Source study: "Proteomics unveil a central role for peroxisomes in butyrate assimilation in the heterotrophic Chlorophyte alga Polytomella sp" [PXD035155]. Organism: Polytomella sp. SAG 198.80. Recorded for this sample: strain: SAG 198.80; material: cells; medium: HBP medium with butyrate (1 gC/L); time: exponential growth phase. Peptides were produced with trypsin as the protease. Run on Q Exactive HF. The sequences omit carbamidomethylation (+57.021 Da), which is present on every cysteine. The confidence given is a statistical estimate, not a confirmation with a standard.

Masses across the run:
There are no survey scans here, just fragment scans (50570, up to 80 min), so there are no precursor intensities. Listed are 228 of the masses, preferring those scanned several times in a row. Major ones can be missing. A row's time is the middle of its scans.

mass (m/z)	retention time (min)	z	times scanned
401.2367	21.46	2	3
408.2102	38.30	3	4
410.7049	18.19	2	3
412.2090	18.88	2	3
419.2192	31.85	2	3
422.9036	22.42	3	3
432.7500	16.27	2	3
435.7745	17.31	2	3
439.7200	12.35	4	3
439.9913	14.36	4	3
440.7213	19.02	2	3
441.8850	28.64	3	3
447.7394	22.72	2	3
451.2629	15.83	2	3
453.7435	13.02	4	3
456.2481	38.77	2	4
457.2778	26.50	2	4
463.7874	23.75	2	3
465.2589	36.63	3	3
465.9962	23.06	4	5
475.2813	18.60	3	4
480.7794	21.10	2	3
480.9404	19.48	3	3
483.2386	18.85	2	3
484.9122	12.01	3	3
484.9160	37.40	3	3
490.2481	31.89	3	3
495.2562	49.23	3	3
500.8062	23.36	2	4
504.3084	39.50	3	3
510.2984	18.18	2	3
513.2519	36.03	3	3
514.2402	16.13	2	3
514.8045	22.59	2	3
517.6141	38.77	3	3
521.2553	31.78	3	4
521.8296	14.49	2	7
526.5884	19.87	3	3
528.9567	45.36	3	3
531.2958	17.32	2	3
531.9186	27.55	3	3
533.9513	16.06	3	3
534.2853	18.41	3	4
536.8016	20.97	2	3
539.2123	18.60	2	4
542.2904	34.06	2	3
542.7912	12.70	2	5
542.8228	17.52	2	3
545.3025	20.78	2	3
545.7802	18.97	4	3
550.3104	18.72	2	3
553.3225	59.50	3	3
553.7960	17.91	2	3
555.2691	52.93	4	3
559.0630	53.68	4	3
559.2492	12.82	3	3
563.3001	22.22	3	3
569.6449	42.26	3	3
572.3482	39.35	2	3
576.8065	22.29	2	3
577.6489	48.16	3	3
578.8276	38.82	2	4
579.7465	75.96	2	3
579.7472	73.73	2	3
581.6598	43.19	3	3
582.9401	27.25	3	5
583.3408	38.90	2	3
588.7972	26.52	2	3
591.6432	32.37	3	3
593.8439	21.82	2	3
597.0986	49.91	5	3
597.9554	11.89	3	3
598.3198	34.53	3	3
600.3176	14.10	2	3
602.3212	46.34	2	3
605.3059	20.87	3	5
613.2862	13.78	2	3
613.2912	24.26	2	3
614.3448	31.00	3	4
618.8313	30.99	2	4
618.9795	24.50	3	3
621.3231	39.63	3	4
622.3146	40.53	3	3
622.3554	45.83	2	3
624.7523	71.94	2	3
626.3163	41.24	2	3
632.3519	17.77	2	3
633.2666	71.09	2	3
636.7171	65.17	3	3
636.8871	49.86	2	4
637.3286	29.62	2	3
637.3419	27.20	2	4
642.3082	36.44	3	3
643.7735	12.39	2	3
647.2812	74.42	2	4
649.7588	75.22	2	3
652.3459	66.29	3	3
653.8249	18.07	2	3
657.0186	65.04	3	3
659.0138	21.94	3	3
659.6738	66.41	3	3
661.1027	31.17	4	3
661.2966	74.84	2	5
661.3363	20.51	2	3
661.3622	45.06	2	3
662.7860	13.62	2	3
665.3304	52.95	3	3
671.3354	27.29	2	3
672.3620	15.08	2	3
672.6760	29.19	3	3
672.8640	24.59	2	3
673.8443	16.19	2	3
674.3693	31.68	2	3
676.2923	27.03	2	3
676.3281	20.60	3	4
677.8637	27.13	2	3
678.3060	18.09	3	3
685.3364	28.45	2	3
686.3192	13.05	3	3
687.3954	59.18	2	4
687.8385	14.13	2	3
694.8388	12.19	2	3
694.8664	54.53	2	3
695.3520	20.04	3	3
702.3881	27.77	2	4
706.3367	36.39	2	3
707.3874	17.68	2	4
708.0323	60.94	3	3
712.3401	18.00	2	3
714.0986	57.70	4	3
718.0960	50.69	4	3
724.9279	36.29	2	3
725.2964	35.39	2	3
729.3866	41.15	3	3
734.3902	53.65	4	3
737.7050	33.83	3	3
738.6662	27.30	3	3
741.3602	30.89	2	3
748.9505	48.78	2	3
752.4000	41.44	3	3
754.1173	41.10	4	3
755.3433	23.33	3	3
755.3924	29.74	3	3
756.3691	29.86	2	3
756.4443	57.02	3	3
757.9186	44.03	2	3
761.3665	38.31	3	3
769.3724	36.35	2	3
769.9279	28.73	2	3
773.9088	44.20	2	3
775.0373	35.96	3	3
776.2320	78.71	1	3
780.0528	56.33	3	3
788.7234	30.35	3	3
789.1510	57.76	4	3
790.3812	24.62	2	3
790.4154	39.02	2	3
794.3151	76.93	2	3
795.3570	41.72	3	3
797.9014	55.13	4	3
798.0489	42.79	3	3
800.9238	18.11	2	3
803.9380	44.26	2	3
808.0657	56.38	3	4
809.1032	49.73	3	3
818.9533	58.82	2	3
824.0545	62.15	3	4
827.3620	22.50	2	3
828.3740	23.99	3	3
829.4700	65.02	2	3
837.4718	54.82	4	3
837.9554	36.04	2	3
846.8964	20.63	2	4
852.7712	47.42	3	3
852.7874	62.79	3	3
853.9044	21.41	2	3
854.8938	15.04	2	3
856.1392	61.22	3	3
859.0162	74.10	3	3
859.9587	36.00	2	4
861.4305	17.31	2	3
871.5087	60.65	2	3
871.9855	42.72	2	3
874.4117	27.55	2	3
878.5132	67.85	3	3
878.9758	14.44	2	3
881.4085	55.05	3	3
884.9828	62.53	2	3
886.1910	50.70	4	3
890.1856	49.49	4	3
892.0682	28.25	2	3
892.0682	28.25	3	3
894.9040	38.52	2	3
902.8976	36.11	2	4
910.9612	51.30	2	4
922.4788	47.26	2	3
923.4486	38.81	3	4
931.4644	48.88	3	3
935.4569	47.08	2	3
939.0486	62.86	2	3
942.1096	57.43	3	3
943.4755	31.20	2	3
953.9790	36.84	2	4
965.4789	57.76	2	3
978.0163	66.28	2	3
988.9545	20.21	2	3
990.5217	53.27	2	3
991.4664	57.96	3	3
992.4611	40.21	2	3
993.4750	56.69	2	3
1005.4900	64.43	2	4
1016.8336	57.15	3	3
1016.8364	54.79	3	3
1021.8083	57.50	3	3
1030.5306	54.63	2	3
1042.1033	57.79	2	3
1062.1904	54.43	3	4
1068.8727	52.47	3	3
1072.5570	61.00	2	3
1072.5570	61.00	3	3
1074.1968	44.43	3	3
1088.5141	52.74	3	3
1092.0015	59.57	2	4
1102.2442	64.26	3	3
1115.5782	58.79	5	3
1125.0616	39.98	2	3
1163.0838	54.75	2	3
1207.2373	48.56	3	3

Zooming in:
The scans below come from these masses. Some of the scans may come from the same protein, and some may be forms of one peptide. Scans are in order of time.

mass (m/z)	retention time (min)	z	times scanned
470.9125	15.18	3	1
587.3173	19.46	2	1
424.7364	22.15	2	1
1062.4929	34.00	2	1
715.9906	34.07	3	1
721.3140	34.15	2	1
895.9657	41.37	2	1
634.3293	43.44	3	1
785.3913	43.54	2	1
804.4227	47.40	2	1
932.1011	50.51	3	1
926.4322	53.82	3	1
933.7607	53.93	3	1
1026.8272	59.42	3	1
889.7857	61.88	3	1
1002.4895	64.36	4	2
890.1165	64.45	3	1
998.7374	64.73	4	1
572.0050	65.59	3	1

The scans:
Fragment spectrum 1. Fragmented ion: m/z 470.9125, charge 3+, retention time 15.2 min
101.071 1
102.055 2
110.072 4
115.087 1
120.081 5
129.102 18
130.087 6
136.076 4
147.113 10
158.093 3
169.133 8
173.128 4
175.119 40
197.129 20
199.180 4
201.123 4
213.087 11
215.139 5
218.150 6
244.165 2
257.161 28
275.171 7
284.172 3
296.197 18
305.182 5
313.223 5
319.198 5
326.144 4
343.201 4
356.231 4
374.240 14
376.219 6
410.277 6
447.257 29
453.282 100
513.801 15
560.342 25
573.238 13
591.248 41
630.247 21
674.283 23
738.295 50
Peak annotations:
* 591.248 = b6-H2O
* 447.257 = y5
* 560.342 = y6
* 129.102 = y1-H2O
* 147.113 = y1
* 376.219 = y4
* 130.087 = y1-NH3
* 218.150 = y2
* 305.182 = y3
* 110.072 = imm H
* 201.123 = y2-NH3
* 343.201 = LAAS internal
* 326.144 = b3
* 102.055 = imm E
First choice: THSPDAELLAASAK (99%)
Source protein: Translocation protein SEC62 (PPAR00522_LOCUS10353, A0A7S0YFT9, Polytomella parva)

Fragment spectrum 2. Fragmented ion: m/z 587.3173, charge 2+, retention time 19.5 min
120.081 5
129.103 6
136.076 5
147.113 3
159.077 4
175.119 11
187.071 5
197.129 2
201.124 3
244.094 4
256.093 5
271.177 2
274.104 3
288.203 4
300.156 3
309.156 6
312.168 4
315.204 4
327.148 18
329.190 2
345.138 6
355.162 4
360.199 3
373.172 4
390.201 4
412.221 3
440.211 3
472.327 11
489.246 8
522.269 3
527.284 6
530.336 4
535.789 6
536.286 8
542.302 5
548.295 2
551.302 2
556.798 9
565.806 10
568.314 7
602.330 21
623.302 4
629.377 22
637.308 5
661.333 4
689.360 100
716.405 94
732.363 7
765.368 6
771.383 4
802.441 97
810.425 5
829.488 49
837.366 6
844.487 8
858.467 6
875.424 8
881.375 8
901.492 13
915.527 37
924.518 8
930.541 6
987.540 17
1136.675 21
Peak annotations:
* 716.405 = y7
* 829.488 = y8
* 629.377 = y6
* 987.540 = y10
* 175.119 = y1
* 345.138 = b4
* 930.541 = y9
* 187.071 = b2
* 244.094 = b3
* 159.077 = a2
* 440.211 = b5-H2O
First choice: DAGTISGLNVAR (99%)
Source protein: Uncharacterized protein (PPAR00522_LOCUS9605, A0A7S0UZ16, Polytomella parva)

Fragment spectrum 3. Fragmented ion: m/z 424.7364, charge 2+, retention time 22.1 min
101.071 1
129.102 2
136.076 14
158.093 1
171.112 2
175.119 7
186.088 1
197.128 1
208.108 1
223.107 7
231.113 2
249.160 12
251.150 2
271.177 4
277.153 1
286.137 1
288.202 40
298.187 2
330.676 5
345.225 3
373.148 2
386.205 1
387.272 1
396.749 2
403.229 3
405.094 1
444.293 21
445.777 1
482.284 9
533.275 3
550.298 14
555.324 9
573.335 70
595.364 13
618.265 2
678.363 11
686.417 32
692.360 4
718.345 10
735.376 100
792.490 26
Peak annotations:
* 735.376 = y6
* 288.202 = y2
* 550.298 = y4
* 678.363 = y5
* 718.345 = y6-NH3
* 175.119 = y1
* 330.676 = y5-H2O²⁺
* 271.177 = a3
* 533.275 = y4-NH3
* 403.229 = y3
* 171.112 = b2
* 101.071 = imm Q
* 158.093 = y1-NH3
* 386.205 = y3-NH3
* 186.088 = GQ internal
First choice: LGQFDLR (99%)
Source protein: Uncharacterized protein (PPAR00522_LOCUS9605, A0A7S0UZ16, Polytomella parva)

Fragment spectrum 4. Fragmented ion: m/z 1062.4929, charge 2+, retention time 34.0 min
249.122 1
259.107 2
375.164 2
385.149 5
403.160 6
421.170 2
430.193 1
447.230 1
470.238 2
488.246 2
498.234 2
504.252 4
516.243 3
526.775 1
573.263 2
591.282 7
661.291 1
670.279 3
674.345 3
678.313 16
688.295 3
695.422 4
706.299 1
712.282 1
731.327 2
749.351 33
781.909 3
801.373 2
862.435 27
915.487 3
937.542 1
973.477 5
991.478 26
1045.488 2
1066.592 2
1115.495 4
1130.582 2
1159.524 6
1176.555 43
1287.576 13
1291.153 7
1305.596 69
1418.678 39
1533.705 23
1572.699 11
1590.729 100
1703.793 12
Peak annotations:
* 1590.729 = y16
* 1305.596 = y13
* 1176.555 = y12
* 1418.678 = y14
* 749.351 = y8
* 862.435 = y9
* 991.478 = y10
* 1533.705 = b15
* 678.313 = y7
* 1287.576 = y13-H2O
* 1159.524 = y12-NH3
* 403.160 = b4-H2O
* 504.252 = y5
* 1115.495 = b11-H2O
* 688.295 = b7-H2O
* 516.243 = b5-H2O
* 421.170 = b4
* 573.263 = b6-H2O
* 801.373 = b8-H2O
* 259.107 = b2-H2O
* 1045.488 = y11-NH3
* 706.299 = b7
* 447.230 = y4
* 249.122 = a2
* 661.291 = y7-NH3
First choice: EFGSIGDIENAEIASSGGQSR (99%)
Source protein: RRM domain-containing protein (PPAR00522_LOCUS3053, A0A7S0YB34, Polytomella parva)

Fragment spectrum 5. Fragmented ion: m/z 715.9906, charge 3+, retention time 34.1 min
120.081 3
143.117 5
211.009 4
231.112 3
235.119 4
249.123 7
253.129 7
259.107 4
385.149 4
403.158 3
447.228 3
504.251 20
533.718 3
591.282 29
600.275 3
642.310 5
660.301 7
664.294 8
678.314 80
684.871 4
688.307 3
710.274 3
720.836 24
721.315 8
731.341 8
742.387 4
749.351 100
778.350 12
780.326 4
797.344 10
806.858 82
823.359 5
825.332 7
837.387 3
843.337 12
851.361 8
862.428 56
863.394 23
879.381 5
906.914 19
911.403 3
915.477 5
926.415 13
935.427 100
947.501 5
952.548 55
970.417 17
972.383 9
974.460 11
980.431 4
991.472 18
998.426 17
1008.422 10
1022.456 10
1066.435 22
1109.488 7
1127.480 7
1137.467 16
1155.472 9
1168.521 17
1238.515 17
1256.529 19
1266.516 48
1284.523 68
Against scan 4, this peptide measures about 21.98 Da heavier. Recurring here: scan 4's y4, y5, y7, y8, y9 and y10.
Peak annotations:
* 749.351 = y8
* 935.427 = y19²⁺
* 806.858 = y16²⁺
* 678.314 = y7
* 1284.523 = b12
* 862.428 = y9
* 1266.516 = b12-H2O
* 591.282 = b6
* 720.836 = y14²⁺
* 863.394 = y17²⁺
* 1066.435 = b10-H2O
* 504.251 = y5
* 1256.529 = a12
* 906.914 = y18²⁺
* 991.472 = y10
* 970.417 = b9
* 1137.467 = b11-H2O
* 926.415 = y19-H2O²⁺
* 778.350 = y15²⁺
* 974.460 = y10-NH3
* 1155.472 = b11
* 731.341 = y8-H2O
* 664.294 = y13²⁺
* 660.301 = y7-H2O
* 249.123 = a2
* 259.107 = b2-H2O
* 403.158 = b4-H2O
* 447.228 = y4
* 120.081 = imm F
First choice: EFGSIGDIENAEIASSGGQSR, carrying a sodium ion in place of a proton (+21.982 Da) at an undetermined site (90%)
Source protein: RRM domain-containing protein (PPAR00522_LOCUS3053, A0A7S0YB34, Polytomella parva)

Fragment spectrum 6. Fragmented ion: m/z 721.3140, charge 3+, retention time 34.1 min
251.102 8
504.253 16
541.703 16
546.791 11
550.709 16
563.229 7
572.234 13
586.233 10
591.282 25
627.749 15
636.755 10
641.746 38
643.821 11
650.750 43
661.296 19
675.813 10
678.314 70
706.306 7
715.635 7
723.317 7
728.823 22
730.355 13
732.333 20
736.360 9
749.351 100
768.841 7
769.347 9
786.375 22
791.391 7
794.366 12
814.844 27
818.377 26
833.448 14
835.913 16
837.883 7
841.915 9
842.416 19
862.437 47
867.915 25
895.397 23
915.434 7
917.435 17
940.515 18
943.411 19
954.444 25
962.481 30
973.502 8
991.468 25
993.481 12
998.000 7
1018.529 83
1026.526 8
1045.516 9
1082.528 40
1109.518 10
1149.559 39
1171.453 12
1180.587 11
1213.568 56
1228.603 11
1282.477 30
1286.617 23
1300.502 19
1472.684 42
Peak annotations:
* 749.351 = y8
* 678.314 = y7
* 862.437 = y9
* 1282.477 = b12-H2O
* 814.844 = y16²⁺
* 591.282 = b6
* 991.468 = y10
* 728.823 = y14²⁺
* 732.333 = y8-NH3
* 661.296 = y7-NH3
* 943.411 = y19²⁺
* 1300.502 = b12
* 504.253 = y5
* 1171.453 = b11
* 715.635 = precursor-NH3³⁺
* 706.306 = b7
First choice: EFGSIGDIENAEIASSGGQSR, carrying a calcium ion in place of two protons (+37.947 Da) at an undetermined site (40%)
Source protein: RRM domain-containing protein (PPAR00522_LOCUS3053, A0A7S0YB34, Polytomella parva), if the peptide is right

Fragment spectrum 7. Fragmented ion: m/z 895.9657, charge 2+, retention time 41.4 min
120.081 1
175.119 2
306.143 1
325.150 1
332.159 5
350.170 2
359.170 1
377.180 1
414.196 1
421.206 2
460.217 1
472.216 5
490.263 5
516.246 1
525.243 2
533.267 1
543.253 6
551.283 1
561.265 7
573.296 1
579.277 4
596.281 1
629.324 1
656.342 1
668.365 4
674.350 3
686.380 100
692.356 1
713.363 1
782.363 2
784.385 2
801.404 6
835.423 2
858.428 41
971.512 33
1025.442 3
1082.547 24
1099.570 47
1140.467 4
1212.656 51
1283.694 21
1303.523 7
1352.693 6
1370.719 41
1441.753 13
Peak annotations:
* 686.380 = y6
* 1212.656 = y11
* 1099.570 = y10
* 1370.719 = y13
* 858.428 = y8
* 971.512 = y9
* 1082.547 = y10-NH3
* 1283.694 = y12
* 1441.753 = y14
* 561.265 = b6-H2O
* 801.404 = y7
* 1352.693 = y13-H2O
* 490.263 = y4
* 332.159 = b3-H2O
* 579.277 = b6
* 668.365 = y6-H2O
* 674.350 = b7-H2O
* 784.385 = y7-NH3
* 175.119 = y1
* 350.170 = b3
* 421.206 = b4
* 692.356 = b7
* 120.081 = imm F
* 551.283 = a6
* 306.143 = FAS internal
* 377.180 = FASA internal
* 414.196 = QIGD internal
First choice: TTFASAIQIGDPVSIDR (99%)
Source protein: threonine synthase (PPAR00522_LOCUS4653, A0A7S0UUJ2, Polytomella parva)

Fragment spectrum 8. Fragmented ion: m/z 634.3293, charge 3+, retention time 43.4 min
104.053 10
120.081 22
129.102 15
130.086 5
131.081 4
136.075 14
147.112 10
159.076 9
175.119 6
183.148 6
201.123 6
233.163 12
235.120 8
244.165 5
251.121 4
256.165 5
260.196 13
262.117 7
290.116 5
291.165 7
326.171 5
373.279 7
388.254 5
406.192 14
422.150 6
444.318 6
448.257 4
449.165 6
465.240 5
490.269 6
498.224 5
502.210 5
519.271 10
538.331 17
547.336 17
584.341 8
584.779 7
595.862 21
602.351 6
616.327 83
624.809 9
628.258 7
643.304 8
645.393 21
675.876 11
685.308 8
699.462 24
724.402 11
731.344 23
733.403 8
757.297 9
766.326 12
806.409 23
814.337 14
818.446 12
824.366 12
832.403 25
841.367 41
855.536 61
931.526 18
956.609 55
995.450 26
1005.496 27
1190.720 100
Peak annotations:
* 1190.720 = y12
* 956.609 = y10
* 120.081 = imm F
* 595.862 = y12²⁺
* 538.331 = y11-H2O²⁺
* 547.336 = y11²⁺
* 129.102 = y1-H2O
* 260.196 = y2
* 675.876 = y13²⁺
* 104.053 = imm M
* 147.112 = y1
* 159.076 = b2
* 685.308 = b13-NH3²⁺
* 373.279 = y3
* 262.117 = a3
* 422.150 = FNC internal
* 444.318 = y4
* 290.116 = b3
* 130.086 = y1-NH3
* 256.165 = ALA internal
* 131.081 = a2
First choice: TGMFNCPHTGVALAALLK (99%)
Source protein: threonine synthase (PPAR00522_LOCUS4653, A0A7S0UUJ2, Polytomella parva)

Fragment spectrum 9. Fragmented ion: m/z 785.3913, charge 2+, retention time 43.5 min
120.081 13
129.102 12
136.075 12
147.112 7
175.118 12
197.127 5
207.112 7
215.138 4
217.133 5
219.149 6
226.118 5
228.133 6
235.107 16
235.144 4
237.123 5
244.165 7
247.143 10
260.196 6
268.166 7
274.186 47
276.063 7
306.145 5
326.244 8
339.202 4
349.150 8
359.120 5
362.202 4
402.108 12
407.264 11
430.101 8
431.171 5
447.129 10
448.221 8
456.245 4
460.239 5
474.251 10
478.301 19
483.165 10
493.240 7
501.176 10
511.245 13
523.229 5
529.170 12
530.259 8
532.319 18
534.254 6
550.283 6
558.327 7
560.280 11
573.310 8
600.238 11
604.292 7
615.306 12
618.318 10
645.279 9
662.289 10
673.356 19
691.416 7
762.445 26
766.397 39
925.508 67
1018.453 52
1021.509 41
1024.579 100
Peak annotations:
* 1024.579 = y9
* 925.508 = y8
* 762.445 = y7
* 478.301 = y4
* 120.081 = imm F
* 529.170 = b5-NH3
* 136.075 = imm Y
* 129.102 = y1-H2O
* 407.264 = y3
* 447.129 = b4
* 349.150 = YAN internal
* 430.101 = b4-NH3
* 691.416 = y6
* 276.063 = b2
* 147.112 = y1
* 260.196 = y2
* 431.171 = CGNV internal
First choice: N(deam)CGNVVYANVAFLK (98%)
Source protein: RRM domain-containing protein (PPAR00522_LOCUS3053, A0A7S0YB34, Polytomella parva)

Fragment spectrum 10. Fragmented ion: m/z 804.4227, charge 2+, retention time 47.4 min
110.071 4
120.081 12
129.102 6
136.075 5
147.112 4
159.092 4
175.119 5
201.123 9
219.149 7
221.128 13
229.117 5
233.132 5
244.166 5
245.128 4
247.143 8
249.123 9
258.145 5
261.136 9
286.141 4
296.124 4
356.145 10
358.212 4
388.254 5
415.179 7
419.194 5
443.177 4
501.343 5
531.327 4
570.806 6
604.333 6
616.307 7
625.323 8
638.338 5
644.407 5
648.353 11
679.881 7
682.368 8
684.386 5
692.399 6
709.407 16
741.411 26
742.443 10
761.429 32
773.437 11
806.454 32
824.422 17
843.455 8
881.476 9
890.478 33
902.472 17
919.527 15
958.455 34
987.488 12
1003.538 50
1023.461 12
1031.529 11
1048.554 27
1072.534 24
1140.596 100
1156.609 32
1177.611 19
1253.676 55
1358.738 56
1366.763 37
Peak annotations:
* 1177.611 = y10
* 919.527 = y8
* 120.081 = imm F
* 742.443 = y7-CH4SO
* 247.143 = b2
* 219.149 = a2
* 129.102 = y1-H2O
* 388.254 = y3
* 258.145 = y2-NH3
* 501.343 = y4
* 147.112 = y1
First choice: VFSPEEISAM(ox)ILQK (99%)
Source protein: Uncharacterized protein (PPAR00522_LOCUS9605, A0A7S0UZ16, Polytomella parva)

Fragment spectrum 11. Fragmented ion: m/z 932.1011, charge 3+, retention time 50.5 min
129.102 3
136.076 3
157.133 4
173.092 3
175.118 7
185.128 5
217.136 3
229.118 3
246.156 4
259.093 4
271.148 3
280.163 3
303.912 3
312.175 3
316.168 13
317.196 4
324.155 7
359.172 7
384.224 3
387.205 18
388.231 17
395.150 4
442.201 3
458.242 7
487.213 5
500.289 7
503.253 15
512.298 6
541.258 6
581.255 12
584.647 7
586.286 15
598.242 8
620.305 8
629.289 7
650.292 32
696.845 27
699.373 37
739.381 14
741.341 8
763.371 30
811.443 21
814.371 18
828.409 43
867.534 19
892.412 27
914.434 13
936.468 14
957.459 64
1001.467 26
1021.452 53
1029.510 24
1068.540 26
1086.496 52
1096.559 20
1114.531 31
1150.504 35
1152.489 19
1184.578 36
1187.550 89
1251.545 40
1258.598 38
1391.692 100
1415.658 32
Peak annotations:
* 1187.550 = y11-CH4SO
* 957.459 = y9-CH4SO
* 1021.452 = y9
* 1086.496 = y10-CH4SO
* 1251.545 = y11
* 699.373 = y7-CH4SO
* 1150.504 = y10
* 650.292 = y6
* 763.371 = y7
* 892.412 = y8
* 1001.467 = b10
* 1096.559 = b11-H2O
* 387.205 = b4
* 388.231 = y4
* 503.253 = y5
* 316.168 = b3
* 500.289 = b5
* 175.118 = y1
* 185.128 = b2
* 317.196 = y3
* 246.156 = y2
* 157.133 = a2
* 384.224 = NGLV internal
First choice: AIMALQDSNGLVEEATEEELM(ox)DAAAR at M+1 (98%)
Source protein: threonine synthase (PPAR00522_LOCUS4653, A0A7S0UUJ2, Polytomella parva)

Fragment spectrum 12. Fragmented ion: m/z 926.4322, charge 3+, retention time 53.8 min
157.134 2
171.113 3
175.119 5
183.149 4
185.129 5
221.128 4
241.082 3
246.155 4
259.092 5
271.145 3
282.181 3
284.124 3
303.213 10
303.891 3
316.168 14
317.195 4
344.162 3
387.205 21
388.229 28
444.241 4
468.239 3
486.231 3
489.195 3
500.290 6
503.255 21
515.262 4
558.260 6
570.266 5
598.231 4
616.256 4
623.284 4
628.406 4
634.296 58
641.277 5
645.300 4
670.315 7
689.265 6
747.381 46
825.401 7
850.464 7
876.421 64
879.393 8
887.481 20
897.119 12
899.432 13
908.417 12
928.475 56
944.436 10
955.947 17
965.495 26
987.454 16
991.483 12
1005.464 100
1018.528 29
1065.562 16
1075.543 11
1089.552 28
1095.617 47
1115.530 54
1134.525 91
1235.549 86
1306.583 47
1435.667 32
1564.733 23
Peak annotations:
* 1005.464 = y9
* 1235.549 = y11
* 876.421 = y8
* 634.296 = y6
* 1306.583 = y12
* 747.381 = y7
* 388.229 = y4
* 503.255 = y5
* 387.205 = b4
* 987.454 = y9-H2O
* 316.168 = b3
* 908.417 = y17-H2O²⁺
* 500.290 = b5
* 175.119 = y1
* 259.092 = EE internal
* 185.129 = b2
* 246.155 = y2
* 317.195 = y3
* 171.113 = GL internal
* 241.082 = EE-H2O internal
* 486.231 = y5-NH3
* 157.134 = a2
First choice: AIMALQDSNGLVEEATEEELMDAAAR (99%)
Source protein: threonine synthase (PPAR00522_LOCUS4653, A0A7S0UUJ2, Polytomella parva)

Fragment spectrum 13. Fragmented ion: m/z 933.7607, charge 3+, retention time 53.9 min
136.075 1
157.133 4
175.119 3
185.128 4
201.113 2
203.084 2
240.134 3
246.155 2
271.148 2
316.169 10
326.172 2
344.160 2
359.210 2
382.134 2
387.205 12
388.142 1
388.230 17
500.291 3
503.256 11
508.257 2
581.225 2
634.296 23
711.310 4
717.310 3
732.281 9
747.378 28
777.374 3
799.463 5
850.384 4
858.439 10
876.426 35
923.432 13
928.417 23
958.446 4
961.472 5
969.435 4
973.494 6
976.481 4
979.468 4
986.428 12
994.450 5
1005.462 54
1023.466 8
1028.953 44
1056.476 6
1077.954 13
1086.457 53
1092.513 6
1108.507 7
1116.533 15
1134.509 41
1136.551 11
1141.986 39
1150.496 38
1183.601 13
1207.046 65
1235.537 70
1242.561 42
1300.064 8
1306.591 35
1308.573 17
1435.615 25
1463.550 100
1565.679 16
Peak annotations: no ion series assigned
First choice: not identified

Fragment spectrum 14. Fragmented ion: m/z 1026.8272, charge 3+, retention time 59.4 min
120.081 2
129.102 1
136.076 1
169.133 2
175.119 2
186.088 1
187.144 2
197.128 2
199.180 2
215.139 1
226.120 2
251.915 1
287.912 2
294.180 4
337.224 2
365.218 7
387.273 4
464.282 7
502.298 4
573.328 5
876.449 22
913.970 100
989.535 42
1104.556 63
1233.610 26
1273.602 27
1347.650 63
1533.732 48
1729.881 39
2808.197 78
Peak annotations:
* 913.970 = y17²⁺
* 1347.650 = y12
* 1104.556 = y10
* 1533.732 = y14
* 989.535 = y9
* 1729.881 = y16
* 1233.610 = y11
* 876.449 = y8
* 387.273 = y3
* 502.298 = y4
* 294.180 = PPV internal
* 175.119 = y1
* 197.128 = b2-H2O
* 120.081 = imm F
* 187.144 = a2
* 215.139 = b2
* 186.088 = AN internal
First choice: TLANMTCQFANPPVSVNEDLGSVMDVIR (90%)
Source protein: threonine synthase (PPAR00522_LOCUS4653, A0A7S0UUJ2, Polytomella parva)

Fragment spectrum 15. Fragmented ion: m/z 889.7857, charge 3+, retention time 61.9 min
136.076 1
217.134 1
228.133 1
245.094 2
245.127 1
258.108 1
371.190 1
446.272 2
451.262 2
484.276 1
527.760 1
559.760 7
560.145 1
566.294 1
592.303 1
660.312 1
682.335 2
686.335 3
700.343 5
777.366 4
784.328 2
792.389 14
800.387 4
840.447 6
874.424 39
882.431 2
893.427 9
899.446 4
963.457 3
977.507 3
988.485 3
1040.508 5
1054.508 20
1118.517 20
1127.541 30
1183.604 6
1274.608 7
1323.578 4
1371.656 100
Peak annotations:
* 1371.656 = y11
* 1127.541 = y9
* 792.389 = y6
* 893.427 = y7
* 1274.608 = y10
* 1183.604 = b13
* 1040.508 = y8
* 800.387 = b9
* 899.446 = b10
* 686.335 = y11²⁺
* 451.262 = y3
* 882.431 = b10-NH3
* 217.134 = PF-CO internal
* 566.294 = y4
* 228.133 = QV internal
* 136.076 = imm Y
* 245.127 = PF internal
First choice: NGGSSGLQVVVQGIPFSFTPEDLYR (90%)
Source protein: RRM domain-containing protein (PPAR00522_LOCUS3053, A0A7S0YB34, Polytomella parva)

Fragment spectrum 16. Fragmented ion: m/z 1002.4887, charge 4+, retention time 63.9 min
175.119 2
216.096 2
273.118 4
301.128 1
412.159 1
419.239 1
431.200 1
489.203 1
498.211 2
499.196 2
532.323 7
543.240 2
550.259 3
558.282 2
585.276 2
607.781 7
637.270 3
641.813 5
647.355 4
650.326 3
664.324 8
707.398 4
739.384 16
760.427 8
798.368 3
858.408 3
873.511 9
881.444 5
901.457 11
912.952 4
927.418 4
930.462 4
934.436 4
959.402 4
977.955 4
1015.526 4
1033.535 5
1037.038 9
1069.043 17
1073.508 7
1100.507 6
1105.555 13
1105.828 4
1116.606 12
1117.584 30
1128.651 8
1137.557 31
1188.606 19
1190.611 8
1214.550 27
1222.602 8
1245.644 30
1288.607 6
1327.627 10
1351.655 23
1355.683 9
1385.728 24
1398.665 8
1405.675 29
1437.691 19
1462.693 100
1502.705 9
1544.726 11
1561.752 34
Peak annotations:
* 1137.557 = y19²⁺
* 1351.655 = y23²⁺
* 1437.691 = y25²⁺
* 1069.043 = y18²⁺
* 739.384 = y12²⁺
* 1105.555 = y19-CH4SO²⁺
* 901.457 = y23³⁺
* 1037.038 = y18-CH4SO²⁺
* 1222.602 = y21²⁺
* 1190.611 = y21-CH4SO²⁺
* 1128.651 = y9-NH3
* 1288.607 = b12-NH3
* 1033.535 = y17²⁺
* 927.418 = b17-NH3²⁺
* 273.118 = b3
* 912.952 = y15²⁺
* 499.196 = b5-NH3
* 498.211 = b5-H2O
* 216.096 = b2
* 175.119 = y1
* 301.128 = GWG internal
First choice: SQGWGIVEFETAEEAVHAIQTMN(deam)GQM(ox)FMNRPLLVR (45%) / SQGWGIVEFETAEEAVHAIQTMN(deam)GQMFM(ox)NRPLLVR (40%)
Source protein: RRM domain-containing protein (PPAR00522_LOCUS3053, A0A7S0YB34, Polytomella parva)

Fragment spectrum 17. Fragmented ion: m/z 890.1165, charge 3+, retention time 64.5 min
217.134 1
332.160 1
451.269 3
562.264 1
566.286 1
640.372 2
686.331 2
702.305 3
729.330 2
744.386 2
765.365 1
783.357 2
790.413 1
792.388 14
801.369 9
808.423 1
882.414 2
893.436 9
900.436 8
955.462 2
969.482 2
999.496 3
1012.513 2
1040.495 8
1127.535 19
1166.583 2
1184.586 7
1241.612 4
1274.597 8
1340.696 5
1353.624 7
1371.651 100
Relative to scan 15, the neutral mass is about 0.99 Da heavier. The peaks in common include that scan's y4, y6, y7, y8, y9, y10, y11 and y11²⁺. Moved by the same mass: that scan's b9 to 801.369, b10 to 900.436, b13 to 1184.586.
Peak annotations:
* 1371.651 = y11
* 1127.535 = y9
* 792.388 = y6
* 893.436 = y7
* 801.369 = b9
* 1274.597 = y10
* 900.436 = b10
* 1040.495 = y8
* 1184.586 = b13
* 1353.624 = y11-H2O
* 702.305 = b8
* 999.496 = b11
* 451.269 = y3
* 1166.583 = b13-H2O
* 882.414 = b10-H2O
* 686.331 = y11²⁺
* 783.357 = b9-H2O
* 332.160 = PFS internal
* 566.286 = y4
First choice: N(deam)GGSSGLQVVVQGIPFSFTPEDLYR (90%)
Source protein: RRM domain-containing protein (PPAR00522_LOCUS3053, A0A7S0YB34, Polytomella parva)

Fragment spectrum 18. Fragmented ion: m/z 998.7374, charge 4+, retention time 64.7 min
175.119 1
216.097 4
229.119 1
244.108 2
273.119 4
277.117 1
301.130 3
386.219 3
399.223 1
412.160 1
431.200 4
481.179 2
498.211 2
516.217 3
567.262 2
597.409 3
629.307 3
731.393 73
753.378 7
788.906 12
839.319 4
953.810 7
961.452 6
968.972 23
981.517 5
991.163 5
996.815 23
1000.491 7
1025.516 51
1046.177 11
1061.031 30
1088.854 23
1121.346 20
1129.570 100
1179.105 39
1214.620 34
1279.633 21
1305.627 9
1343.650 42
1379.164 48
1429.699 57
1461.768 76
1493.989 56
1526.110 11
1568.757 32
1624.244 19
Peak annotations:
* 1129.570 = y19²⁺
* 1461.768 = y12
* 731.393 = y12²⁺
* 1429.699 = y25²⁺
* 1025.516 = y17²⁺
* 1379.164 = y24²⁺
* 1343.650 = y23²⁺
* 1179.105 = y20²⁺
* 1214.620 = y21²⁺
* 1061.031 = y18²⁺
* 968.972 = y16²⁺
* 788.906 = y13²⁺
* 1305.627 = b12
* 753.378 = y19³⁺
* 273.119 = b3
* 216.097 = b2
* 516.217 = b5
* 629.307 = b6
* 301.130 = GWG internal
* 597.409 = y5
* 498.211 = b5-H2O
* 244.108 = GW internal
* 229.119 = VE internal
* 277.117 = EF internal
* 175.119 = y1
* 399.223 = GIVE internal
First choice: SQGWGIVEFETAEEAVHAIQTMN(deam)GQMFMNRPLLVR at M+1 (90%)
Source protein: RRM domain-containing protein (PPAR00522_LOCUS3053, A0A7S0YB34, Polytomella parva)

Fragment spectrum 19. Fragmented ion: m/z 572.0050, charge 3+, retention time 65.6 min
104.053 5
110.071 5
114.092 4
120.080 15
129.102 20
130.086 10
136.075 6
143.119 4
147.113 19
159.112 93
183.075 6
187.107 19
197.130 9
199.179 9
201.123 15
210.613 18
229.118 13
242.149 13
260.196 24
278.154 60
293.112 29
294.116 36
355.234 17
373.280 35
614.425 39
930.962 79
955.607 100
Peak annotations:
* 955.607 = y8
* 159.112 = a2
* 614.425 = y5
* 373.280 = y3
* 260.196 = y2
* 129.102 = y1-H2O
* 147.113 = y1
* 187.107 = b2
* 355.234 = LLQ internal
* 201.123 = LS internal
* 242.149 = LQ internal
* 229.118 = VE internal
* 130.086 = y1-NH3
First choice: SVEDLSKDLLQILLK (90%)
Source protein: Translocation protein SEC62 (PPAR00522_LOCUS10353, A0A7S0YFT9, Polytomella parva)

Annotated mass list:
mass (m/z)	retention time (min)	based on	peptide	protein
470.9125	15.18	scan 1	THSPDAELLAASAK	Translocation protein SEC62 (A0A7S0YFT9)
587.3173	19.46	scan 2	DAGTISGLNVAR	Uncharacterized protein (A0A7S0UZ16)
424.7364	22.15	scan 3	LGQFDLR	Uncharacterized protein (A0A7S0UZ16)
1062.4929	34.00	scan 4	EFGSIGDIENAEIASSGGQSR	RRM domain-containing protein (A0A7S0YB34)
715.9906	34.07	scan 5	EFGSIGDIENAEIASSGGQSR plus a sodium ion in place of a proton (+21.982 Da), site not determined	RRM domain-containing protein (A0A7S0YB34)
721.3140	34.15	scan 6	EFGSIGDIENAEIASSGGQSR with a calcium ion in place of two protons (+37.947 Da) (unlocalised) (only a guess)	RRM domain-containing protein (A0A7S0YB34), if the peptide is right
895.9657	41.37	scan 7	TTFASAIQIGDPVSIDR	threonine synthase (A0A7S0UUJ2)
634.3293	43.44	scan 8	TGMFNCPHTGVALAALLK	threonine synthase (A0A7S0UUJ2)
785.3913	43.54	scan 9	N(deam)CGNVVYANVAFLK	RRM domain-containing protein (A0A7S0YB34)
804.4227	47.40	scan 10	VFSPEEISAM(ox)ILQK	Uncharacterized protein (A0A7S0UZ16)
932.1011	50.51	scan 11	AIMALQDSNGLVEEATEEELM(ox)DAAAR at M+1	threonine synthase (A0A7S0UUJ2)
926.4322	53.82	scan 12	AIMALQDSNGLVEEATEEELMDAAAR	threonine synthase (A0A7S0UUJ2)
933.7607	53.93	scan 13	unassigned	-
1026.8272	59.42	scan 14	TLANMTCQFANPPVSVNEDLGSVMDVIR	threonine synthase (A0A7S0UUJ2)
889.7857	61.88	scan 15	NGGSSGLQVVVQGIPFSFTPEDLYR	RRM domain-containing protein (A0A7S0YB34)
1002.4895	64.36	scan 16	SQGWGIVEFETAEEAVHAIQTMN(deam)GQM(ox)FMNRPLLVR (site uncertain)	RRM domain-containing protein (A0A7S0YB34)
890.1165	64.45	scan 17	N(deam)GGSSGLQVVVQGIPFSFTPEDLYR	RRM domain-containing protein (A0A7S0YB34)
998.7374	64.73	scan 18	SQGWGIVEFETAEEAVHAIQTMN(deam)GQMFMNRPLLVR at M+1	RRM domain-containing protein (A0A7S0YB34)
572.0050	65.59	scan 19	SVEDLSKDLLQILLK	Translocation protein SEC62 (A0A7S0YFT9)

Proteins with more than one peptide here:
- Scans 1 and 19: 2 peptides of Translocation protein SEC62 (PPAR00522_LOCUS10353, A0A7S0YFT9, Polytomella parva). These scans cover residues 71-85 and 251-264 of its 290 residues.
- Scans 2, 3 and 10: 3 peptides of Uncharacterized protein (PPAR00522_LOCUS9605, A0A7S0UZ16, Polytomella parva). These scans cover residues 138-151, 185-196 and 480-486 of its 653 residues.
- Scans 4, 5, 9, 15, 16, 17 and 18: 4 peptides of RRM domain-containing protein (PPAR00522_LOCUS3053, A0A7S0YB34, Polytomella parva). These scans cover residues 33-46, 49-83 and 103-148 of its 186 residues. Scan 6 may belong here too.
- Scans 7, 8, 11, 12 and 14: 4 peptides of threonine synthase (PPAR00522_LOCUS4653, A0A7S0UUJ2, Polytomella parva). These scans cover residues 107-149, 153-170 and 205-232 of its 238 residues.